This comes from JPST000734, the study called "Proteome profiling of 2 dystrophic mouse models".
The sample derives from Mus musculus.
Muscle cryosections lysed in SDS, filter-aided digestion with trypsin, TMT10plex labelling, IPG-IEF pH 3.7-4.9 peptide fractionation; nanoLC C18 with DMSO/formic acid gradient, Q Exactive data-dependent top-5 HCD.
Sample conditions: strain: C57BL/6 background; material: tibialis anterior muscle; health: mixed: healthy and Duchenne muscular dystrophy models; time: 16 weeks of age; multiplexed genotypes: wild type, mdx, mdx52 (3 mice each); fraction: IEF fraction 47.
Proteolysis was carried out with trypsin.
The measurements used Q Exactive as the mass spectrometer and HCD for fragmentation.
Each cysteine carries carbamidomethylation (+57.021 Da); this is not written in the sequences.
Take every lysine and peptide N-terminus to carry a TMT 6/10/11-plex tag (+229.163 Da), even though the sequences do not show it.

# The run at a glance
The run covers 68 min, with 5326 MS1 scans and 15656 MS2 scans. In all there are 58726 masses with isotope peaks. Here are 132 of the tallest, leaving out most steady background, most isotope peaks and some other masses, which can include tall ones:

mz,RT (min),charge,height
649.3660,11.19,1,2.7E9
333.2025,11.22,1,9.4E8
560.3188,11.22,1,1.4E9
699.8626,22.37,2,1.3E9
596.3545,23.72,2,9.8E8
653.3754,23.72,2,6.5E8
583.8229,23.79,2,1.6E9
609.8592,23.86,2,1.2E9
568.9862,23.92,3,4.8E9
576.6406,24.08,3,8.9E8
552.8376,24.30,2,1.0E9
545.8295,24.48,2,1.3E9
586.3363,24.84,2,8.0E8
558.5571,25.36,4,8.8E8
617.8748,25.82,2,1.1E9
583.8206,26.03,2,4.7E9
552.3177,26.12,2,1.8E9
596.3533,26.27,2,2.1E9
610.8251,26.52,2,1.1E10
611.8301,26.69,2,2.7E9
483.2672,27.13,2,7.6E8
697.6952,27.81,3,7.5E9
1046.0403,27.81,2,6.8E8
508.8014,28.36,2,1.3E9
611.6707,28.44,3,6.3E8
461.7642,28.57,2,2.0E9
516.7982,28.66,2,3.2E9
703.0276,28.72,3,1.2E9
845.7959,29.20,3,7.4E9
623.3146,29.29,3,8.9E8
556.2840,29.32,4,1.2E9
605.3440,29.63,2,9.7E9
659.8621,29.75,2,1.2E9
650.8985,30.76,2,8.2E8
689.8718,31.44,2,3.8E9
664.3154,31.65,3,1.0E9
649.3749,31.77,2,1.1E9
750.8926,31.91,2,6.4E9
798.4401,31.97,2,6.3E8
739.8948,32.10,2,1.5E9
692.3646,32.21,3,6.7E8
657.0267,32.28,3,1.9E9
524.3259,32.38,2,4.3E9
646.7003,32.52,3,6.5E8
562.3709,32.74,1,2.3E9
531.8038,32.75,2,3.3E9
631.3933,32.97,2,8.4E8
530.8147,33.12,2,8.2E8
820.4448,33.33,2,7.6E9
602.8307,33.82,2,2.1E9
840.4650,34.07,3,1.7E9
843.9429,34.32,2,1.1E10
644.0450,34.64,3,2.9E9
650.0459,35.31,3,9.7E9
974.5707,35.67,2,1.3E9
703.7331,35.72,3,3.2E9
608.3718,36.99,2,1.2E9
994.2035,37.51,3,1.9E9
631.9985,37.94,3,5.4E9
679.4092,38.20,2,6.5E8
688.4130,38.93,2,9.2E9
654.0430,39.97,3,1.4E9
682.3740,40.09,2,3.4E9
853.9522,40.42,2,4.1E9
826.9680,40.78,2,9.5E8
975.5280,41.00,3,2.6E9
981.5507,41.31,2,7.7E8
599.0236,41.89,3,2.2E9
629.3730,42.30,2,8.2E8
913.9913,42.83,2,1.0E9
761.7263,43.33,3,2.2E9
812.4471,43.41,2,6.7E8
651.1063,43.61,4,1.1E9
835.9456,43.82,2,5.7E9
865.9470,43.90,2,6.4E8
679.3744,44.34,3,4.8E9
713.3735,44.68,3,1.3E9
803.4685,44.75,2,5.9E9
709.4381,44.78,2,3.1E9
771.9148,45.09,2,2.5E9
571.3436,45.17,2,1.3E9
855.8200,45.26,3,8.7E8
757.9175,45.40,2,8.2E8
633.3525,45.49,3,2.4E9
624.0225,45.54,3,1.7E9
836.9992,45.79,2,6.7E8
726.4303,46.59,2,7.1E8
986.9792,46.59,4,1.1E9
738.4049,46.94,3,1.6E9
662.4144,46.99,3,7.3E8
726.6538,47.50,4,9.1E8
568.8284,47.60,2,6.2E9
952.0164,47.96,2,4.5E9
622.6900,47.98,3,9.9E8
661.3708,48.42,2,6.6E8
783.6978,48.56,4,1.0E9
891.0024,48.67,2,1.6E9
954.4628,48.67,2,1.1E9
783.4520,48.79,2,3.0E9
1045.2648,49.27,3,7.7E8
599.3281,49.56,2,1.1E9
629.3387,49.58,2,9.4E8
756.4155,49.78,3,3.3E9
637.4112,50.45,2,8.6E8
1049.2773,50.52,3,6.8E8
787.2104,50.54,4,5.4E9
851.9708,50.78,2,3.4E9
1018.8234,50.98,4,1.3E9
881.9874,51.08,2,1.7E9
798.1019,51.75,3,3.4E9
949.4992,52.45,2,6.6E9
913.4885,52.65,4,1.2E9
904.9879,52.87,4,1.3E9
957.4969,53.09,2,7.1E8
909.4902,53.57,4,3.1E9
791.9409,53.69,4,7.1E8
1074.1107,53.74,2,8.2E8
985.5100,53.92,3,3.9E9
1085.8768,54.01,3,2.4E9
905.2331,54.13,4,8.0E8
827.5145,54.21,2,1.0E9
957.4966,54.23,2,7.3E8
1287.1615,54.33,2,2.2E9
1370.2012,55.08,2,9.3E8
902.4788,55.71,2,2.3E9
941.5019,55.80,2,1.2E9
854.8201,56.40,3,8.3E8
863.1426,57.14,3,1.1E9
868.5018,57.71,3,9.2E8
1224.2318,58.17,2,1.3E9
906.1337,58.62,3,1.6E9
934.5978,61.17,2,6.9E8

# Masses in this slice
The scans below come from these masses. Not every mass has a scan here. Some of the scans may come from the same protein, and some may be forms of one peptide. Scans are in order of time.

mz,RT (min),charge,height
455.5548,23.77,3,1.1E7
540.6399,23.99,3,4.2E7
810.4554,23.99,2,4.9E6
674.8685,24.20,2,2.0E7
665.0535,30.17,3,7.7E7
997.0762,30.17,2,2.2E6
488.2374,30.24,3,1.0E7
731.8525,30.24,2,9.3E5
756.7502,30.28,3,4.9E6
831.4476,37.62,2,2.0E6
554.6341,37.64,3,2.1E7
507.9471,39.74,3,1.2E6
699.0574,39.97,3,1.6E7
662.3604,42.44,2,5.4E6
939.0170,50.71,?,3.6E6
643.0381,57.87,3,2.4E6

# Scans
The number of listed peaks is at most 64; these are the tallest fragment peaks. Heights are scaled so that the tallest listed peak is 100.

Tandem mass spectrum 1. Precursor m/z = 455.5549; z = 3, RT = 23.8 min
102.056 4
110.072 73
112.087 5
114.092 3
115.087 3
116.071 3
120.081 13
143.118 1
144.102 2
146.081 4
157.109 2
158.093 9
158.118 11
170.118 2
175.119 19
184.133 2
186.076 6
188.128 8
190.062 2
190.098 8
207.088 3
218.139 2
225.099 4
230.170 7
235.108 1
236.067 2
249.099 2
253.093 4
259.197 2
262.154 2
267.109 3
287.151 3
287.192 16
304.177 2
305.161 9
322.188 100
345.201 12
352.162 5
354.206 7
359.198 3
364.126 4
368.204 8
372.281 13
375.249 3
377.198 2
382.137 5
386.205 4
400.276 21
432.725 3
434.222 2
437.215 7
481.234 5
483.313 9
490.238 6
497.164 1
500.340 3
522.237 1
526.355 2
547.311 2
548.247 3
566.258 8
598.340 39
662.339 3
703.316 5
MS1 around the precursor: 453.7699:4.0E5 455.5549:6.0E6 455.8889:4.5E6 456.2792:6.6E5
Fragment annotation: immonium E (102.06), immonium H (110.07), immonium R-NH3 (112.09), immonium F (120.08), y1-H2O (157.11), y1-NH3 (158.09), y1 (175.12), int DH-CO (225.10), cleaved tag (230.17), int HE-H2O (249.10), int DH (253.09), a1 (259.20), int HE (267.11), b1 (287.19), y2-H2O (304.18), y2-NH3 (305.16), y2 (322.19), y5(2+) (352.16), int DHE-H2O (364.13), a2 (372.28), int DHE (382.14), b2 (400.28), parent-CH4SO(3+) (434.22), y3 (437.22), b3-CH4SO (483.31), int DHED (497.16), b7(2+) (522.24), b3 (547.31), y4-H2O (548.25), y4 (566.26), b4-CH4SO (598.34), b4 (662.34), y5 (703.32)
Top hit: GLM(+15.99)DHEDFR
Confidence in the match: firm
Protein: Alpha-actinin-2 (Actn2, Q9JI91)

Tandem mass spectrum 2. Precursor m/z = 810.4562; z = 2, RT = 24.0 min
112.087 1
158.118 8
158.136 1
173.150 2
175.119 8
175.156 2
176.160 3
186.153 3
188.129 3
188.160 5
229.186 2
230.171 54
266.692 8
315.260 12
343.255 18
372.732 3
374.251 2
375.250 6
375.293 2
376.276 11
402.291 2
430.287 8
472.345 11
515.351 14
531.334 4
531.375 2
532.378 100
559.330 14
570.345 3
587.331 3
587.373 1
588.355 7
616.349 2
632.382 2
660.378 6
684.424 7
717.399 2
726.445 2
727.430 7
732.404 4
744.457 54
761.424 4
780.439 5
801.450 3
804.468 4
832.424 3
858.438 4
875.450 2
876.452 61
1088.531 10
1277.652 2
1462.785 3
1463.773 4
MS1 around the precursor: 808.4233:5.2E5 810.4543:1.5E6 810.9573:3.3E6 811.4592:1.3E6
Fragment annotation: immonium R-NH3 (112.09), y1 (175.12), cleaved tag (230.17), a1 (315.26), b1 (343.26), a2 (402.29), b2 (430.29), y2-NH3 (515.35), a3 (531.33), y2 (532.38), b3 (559.33), int PDK (570.35), a4 (632.38), b4 (660.38), y4-H2O (726.45), y4-NH3 (727.43), y4 (744.46), b5 (761.42), parent-H2O(2+) (801.45), b6-H2O (858.44), b6 (876.45), b8 (1088.53), y9 (1277.65)
Top hit: LSETTDPDKR
Confidence in the match: firm
Protein: Cysteine--tRNA ligase, cytoplasmic (Cars1, Q9ER72)

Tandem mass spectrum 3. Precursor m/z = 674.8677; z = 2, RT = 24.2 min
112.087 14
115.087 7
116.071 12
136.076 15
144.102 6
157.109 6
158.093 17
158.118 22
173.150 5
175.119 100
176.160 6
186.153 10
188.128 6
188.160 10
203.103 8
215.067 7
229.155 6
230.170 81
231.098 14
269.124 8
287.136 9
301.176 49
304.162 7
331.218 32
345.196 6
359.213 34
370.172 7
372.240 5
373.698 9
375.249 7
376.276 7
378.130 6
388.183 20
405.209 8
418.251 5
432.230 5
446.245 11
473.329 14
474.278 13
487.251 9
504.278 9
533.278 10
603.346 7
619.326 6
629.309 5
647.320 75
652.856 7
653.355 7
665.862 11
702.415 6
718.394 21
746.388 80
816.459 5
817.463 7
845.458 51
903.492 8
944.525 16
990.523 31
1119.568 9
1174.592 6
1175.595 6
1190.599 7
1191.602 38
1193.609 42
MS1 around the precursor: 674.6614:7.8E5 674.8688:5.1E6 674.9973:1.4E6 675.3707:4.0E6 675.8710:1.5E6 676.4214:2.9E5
Fragment annotation: immonium R-NH3 (112.09), y1-H2O (157.11), y1-NH3 (158.09), y1 (175.12), int TE-CO (203.10), cleaved tag (230.17), int TE (231.10), y2-NH3 (287.14), y2 (304.16), a1 (331.22), b1 (359.21), y3-NH3 (388.18), y3 (405.21), a2 (418.25), b2 (446.25), y4-NH3 (487.25), y4 (504.28), b3 (533.28), y5 (603.35), a4 (619.33), b4-H2O (629.31), b4 (647.32), parent-H2O(2+) (665.86), y6 (702.42), a5 (718.39), b5 (746.39), y7 (816.46), a6 (817.46), b6 (845.46), y8 (903.49), b7 (944.53), y9 (990.52)
Top hit: ESSNVVVTER
Confidence in the match: firm
Protein: Desmoglein-1 (DSG1, Q02413, Homo sapiens), a common contaminant

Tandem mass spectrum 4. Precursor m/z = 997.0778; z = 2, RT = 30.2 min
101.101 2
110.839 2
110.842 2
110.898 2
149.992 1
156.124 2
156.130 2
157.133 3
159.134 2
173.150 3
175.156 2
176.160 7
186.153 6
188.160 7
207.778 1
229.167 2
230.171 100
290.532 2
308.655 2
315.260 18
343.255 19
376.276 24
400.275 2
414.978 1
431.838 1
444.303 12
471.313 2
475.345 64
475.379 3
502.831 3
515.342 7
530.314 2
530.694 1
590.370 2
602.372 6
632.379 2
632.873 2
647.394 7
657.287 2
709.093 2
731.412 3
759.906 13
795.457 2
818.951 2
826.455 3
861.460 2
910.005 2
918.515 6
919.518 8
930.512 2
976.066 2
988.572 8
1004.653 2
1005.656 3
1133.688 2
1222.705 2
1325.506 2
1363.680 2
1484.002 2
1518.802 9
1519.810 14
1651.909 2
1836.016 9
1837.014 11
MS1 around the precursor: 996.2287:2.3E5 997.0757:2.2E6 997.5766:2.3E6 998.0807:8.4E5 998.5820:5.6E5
Fragment annotation: cleaved tag (230.17), a1 (315.26), b1 (343.26), y1 (376.28), b2 (444.30), y2 (475.35), b3 (515.34), int KGD (530.31), y3 (590.37), b4 (602.37), y4 (647.39), b5 (731.41), b10(2+) (759.91), parent-NH3(2+) (988.57), y5 (1004.65), y6 (1133.69), b10 (1518.80), b10 iso1 (1519.81)
Top hit: ITASEEEKGDVK
Confidence in the match: firm
Protein: Xin actin-binding repeat-containing protein 2 (Xirp2, Q4U4S6)

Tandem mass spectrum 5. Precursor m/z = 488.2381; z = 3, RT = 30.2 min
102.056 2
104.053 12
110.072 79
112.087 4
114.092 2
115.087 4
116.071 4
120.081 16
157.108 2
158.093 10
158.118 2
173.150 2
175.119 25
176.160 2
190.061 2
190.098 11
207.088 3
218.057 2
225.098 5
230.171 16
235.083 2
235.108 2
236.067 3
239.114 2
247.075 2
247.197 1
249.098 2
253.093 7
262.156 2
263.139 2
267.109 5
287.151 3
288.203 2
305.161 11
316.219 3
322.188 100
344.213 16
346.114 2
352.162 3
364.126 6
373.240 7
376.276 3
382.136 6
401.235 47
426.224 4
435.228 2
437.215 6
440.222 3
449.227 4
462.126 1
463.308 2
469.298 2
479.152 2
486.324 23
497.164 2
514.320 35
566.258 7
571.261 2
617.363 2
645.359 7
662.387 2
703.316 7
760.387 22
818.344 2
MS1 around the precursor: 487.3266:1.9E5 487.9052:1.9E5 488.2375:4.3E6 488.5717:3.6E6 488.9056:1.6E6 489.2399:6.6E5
Relative to scan 1, the neutral mass is about 98.05 Da heavier. Recurring here: that scan's y1, y2, y3, y4, y5 and y5(2+). Moved by the same mass, divided by the ion's charge: scan 1's b3 to 645.36 (b4 here), b4 to 760.39 (b5 here), b7(2+) to 571.26 (b8(2+) here).
Fragment annotation: immonium E (102.06), immonium M (104.05), immonium H (110.07), immonium R-NH3 (112.09), immonium F (120.08), y1-H2O (157.11), y1-NH3 (158.09), y1 (175.12), int DH-CO (225.10), cleaved tag (230.17), int HE-CO (239.11), int MD (247.08), int HE-H2O (249.10), int DH (253.09), int HE (267.11), y2-NH3 (305.16), a1 (316.22), y2 (322.19), b1 (344.21), y5(2+) (352.16), int DHE-H2O (364.13), a2 (373.24), int DHE (382.14), b2 (401.24), y3 (437.22), b6-H2O(2+) (440.22), b6(2+) (449.23), a3 (486.32), int DHED (497.16), b3 (514.32), y4 (566.26), b8(2+) (571.26), a4 (617.36), b4 (645.36), y5 (703.32), b5 (760.39), y6 (818.34)
Top hit: NGLMDHEDFR
Confidence in the match: firm
Protein: Alpha-actinin-2 (Actn2, Q9JI91)

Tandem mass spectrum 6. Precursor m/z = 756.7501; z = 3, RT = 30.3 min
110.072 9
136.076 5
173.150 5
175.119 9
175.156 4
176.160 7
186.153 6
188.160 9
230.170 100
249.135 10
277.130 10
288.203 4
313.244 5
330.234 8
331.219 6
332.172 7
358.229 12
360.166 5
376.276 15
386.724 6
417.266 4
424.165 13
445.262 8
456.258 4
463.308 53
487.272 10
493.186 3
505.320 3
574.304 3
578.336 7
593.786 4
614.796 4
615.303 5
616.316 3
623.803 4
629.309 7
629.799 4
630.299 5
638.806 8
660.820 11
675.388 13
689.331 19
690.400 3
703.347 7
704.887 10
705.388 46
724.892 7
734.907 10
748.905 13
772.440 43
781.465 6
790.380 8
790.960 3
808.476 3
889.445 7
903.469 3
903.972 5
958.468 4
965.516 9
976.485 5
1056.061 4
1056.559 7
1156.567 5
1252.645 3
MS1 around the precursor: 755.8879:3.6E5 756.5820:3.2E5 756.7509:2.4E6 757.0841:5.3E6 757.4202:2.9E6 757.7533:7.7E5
Fragment annotation: immonium Y (136.08), cleaved tag (230.17), a1 (330.23), b1 (358.23), y1 (376.28), y5(2+) (386.72), y2 (463.31), b2 (487.27), b3 (574.30), y3 (578.34), y4 (675.39), b4 (689.33), y8(2+) (690.40), b9(2+) (748.91), y5 (772.44), b5 (790.38), b6 (889.45), b12(2+) (903.47), b12(2+) iso1 (903.97), b7-H2O (958.47), b7 (976.49)
Top hit: QESDTVSYKPPDSK
Confidence in the match: firm
Protein: Testis-expressed protein 2 (Tex2, Q6ZPJ0)

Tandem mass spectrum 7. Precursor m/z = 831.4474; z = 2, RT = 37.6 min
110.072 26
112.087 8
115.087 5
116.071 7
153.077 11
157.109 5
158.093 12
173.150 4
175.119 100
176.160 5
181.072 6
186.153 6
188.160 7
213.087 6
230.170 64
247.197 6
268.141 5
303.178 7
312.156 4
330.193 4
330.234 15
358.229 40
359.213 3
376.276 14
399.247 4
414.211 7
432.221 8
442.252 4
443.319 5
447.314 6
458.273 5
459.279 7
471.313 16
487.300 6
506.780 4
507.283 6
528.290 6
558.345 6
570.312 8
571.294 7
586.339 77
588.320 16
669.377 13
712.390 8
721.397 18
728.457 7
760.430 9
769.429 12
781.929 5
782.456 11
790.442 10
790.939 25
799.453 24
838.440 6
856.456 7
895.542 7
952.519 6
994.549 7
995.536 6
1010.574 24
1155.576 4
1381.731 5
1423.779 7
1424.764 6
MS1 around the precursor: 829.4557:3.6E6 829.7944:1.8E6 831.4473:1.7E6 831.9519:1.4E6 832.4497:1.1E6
Fragment annotation: immonium R-NH3 (112.09), y1-H2O (157.11), y1-NH3 (158.09), y1 (175.12), cleaved tag (230.17), a1 (330.23), b1 (358.23), int EQR (414.21), y3-NH3 (442.25), a2 (443.32), y3 (459.28), b2 (471.31), a3 (558.35), y4-H2O (570.31), y4-NH3 (571.29), b3 (586.34), y4 (588.32), b4-CH4SO (669.38), b6-CH4SO (895.54), b7-CH4SO (1010.57), b10-CH4SO (1423.78)
Top hit: QLDM(+15.99)ILDEQRR
Confidence in the match: firm
Protein: Protein ERGIC-53 (Lman1, Q9D0F3)

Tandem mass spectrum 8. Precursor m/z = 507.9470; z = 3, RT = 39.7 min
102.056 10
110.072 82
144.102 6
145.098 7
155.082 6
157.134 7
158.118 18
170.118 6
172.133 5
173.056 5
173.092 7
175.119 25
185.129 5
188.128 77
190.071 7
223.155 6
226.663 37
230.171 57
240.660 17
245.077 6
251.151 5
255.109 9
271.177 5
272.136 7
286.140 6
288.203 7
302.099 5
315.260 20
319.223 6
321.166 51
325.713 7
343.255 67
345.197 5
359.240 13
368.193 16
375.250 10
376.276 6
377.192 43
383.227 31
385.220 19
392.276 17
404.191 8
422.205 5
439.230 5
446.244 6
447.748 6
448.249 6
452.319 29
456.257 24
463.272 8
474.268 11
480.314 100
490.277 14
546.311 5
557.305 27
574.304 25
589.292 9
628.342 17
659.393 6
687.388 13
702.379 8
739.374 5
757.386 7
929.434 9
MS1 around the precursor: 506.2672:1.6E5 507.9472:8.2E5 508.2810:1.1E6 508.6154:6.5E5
Fragment annotation: immonium E (102.06), immonium H (110.07), int AT-CO (145.10), int AT-H2O (155.08), int AL-CO (157.13), int GD (173.06), int AT (173.09), y1 (175.12), int AL (185.13), int HI-CO (223.16), cleaved tag (230.17), b2(2+) (240.66), int DE (245.08), int HI (251.15), y2-NH3 (255.11), y2 (272.14), int IGD (286.14), int GDE (302.10), a1 (315.26), b4(2+) (325.71), b1 (343.26), y3-NH3 (368.19), b5(2+) (383.23), y3 (385.22), y4-NH3 (439.23), b6(2+) (447.75), b6(2+) iso1 (448.25), a2 (452.32), y4 (456.26), b2 (480.31), y5 (557.31), y6 (628.34), y7-H2O (739.37), y7 (757.39), y9 (929.43)
Top hit: LHIGDEATALD(-18.01)R
Confidence in the match: good
Protein: Dual specificity phosphatase 29 (Dusp29, Q8BK84)

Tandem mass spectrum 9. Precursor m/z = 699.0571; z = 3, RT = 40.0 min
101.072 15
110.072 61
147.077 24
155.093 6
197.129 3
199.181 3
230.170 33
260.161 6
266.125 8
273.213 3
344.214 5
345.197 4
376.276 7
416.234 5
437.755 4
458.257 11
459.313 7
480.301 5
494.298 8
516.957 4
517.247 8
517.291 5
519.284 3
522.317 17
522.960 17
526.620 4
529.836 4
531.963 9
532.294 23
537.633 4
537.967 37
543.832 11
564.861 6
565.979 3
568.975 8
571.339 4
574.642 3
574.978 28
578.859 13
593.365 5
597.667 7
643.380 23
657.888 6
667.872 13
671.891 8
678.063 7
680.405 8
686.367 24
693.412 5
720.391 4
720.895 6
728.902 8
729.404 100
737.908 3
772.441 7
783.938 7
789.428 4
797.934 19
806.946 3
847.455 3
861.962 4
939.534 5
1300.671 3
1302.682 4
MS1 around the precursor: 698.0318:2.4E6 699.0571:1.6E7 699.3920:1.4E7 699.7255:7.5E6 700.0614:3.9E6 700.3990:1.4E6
Fragment annotation: immonium Q (101.07), immonium H (110.07), y1 (147.08), cleaved tag (230.17), y2 (260.16), int HQ (266.13), b1 (344.21), b2 (458.26), b5(2+) (522.32), b3 (571.34), b6(2+) (578.86), b7(2+) (643.38), b8(2+) (671.89), b4 (686.37), b9-NH3(2+) (720.90), b9(2+) (729.40), b10-NH3(2+) (789.43), b10(2+) (797.93), b11(2+) (861.96)
Top hit: NNIDKLEGDHQLIQ
Confidence in the match: firm
Protein: Alpha-actinin-2 (Actn2, Q9JI91)

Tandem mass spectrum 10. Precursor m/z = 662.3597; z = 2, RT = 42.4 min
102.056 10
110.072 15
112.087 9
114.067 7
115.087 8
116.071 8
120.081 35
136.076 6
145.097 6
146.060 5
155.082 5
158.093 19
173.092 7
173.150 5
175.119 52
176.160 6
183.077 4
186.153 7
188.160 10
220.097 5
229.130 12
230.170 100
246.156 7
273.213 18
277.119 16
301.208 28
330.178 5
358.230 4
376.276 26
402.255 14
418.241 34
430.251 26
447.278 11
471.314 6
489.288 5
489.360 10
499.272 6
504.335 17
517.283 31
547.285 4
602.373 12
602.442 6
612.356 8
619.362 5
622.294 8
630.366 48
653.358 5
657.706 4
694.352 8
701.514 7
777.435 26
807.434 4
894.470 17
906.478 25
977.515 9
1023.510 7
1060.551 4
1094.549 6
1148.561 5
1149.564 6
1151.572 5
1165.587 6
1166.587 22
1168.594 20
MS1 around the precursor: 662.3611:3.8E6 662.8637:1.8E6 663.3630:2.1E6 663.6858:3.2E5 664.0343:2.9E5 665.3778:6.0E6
Fragment annotation: immonium E (102.06), immonium R-NH3 (112.09), immonium F (120.08), int AT-CO (145.10), int AT-H2O (155.08), y1-NH3 (158.09), int AT (173.09), y1 (175.12), y2-NH3 (229.13), cleaved tag (230.17), y2 (246.16), a1 (273.21), int FE (277.12), b1 (301.21), y3-NH3 (330.18), a2 (402.26), y4 (418.24), b2 (430.25), a3 (489.29), b3-H2O (499.27), b3 (517.28), y5 (547.29), a4 (602.37), b4-H2O (612.36), b4 (630.37), parent-H2O(2+) (653.36), y6 (694.35), b5 (777.44), y7 (807.43), y8 (894.47), b6 (906.48), b7 (977.52), y9 (1023.51), b8-H2O (1060.55)
Top hit: AESIFEATAR
Confidence in the match: firm
Protein: GTP-binding protein 8 (Gtpbp8, Q9CY28)

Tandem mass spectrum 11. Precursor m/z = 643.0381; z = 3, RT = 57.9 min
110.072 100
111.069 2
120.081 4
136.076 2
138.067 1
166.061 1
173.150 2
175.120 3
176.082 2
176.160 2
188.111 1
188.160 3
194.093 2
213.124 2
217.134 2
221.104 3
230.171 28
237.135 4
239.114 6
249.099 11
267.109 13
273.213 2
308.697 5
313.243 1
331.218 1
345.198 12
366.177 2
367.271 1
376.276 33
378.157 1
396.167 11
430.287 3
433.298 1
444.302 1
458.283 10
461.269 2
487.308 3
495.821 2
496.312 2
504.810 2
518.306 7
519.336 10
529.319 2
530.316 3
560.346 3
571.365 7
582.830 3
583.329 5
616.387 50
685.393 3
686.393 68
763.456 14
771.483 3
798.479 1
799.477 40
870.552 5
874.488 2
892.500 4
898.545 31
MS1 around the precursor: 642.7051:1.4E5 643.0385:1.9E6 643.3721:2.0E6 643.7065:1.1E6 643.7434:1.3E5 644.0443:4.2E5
Fragment annotation: immonium H (110.07), immonium F (120.08), cleaved tag (230.17), int VH (237.14), int HE-CO (239.11), int HE-H2O (249.10), int HE (267.11), y3(2+) (308.70), b1 (345.20), int VHE (366.18), y1 (376.28), a2 (430.29), b2 (458.28), b7(2+) (518.31), y2 (519.34), b3 (571.37), b8(2+) (582.83), y3 (616.39), b4 (686.39), y4 (763.46), a5 (771.48), b5 (799.48), a6 (870.55), y5-H2O (874.49), y5 (892.50), b6 (898.55)
Top hit: DILDLVHEFPE(+14.02)K
Confidence in the match: good
Protein: Oxidoreductase NAD-binding domain-containing protein 1 (Oxnad1, Q8VE38)

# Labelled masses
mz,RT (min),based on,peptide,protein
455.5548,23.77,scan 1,GLM(+15.99)DHEDFR,Actn2
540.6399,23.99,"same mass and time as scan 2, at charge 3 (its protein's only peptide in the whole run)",LSETTDPDKR,Cars1 (rests on one peptide)
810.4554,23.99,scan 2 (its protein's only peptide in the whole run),LSETTDPDKR,Cars1 (rests on one peptide)
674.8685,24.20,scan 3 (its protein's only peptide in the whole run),ESSNVVVTER,"DSG1 of Homo sapiens, a contaminant (rests on one peptide)"
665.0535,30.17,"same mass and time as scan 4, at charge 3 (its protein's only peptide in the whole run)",ITASEEEKGDVK,Xirp2 (rests on one peptide)
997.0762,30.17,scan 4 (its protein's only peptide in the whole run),ITASEEEKGDVK,Xirp2 (rests on one peptide)
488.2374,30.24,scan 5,NGLMDHEDFR,Actn2
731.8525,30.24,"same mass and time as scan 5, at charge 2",NGLMDHEDFR,Actn2
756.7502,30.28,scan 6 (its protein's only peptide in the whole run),QESDTVSYKPPDSK,Tex2 (rests on one peptide)
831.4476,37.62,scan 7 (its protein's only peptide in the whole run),QLDM(+15.99)ILDEQRR,Lman1 (rests on one peptide)
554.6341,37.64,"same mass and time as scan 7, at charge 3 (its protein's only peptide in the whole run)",QLDM(+15.99)ILDEQRR,Lman1 (rests on one peptide)
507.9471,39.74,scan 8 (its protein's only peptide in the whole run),LHIGDEATALD(-18.01)R,Dusp29 (rests on one peptide)
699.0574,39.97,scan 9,NNIDKLEGDHQLIQ,Actn2
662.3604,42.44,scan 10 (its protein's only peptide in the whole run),AESIFEATAR,Gtpbp8 (rests on one peptide)
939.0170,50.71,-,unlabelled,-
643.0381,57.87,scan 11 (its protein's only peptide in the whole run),DILDLVHEFPE(+14.02)K,Oxnad1 (rests on one peptide)

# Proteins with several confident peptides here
- Scans 1, 5 and 9: 3 peptides of Alpha-actinin-2 (Actn2, Q9JI91). These scans cover residues 690-703 and 770-779 of its 894 residues.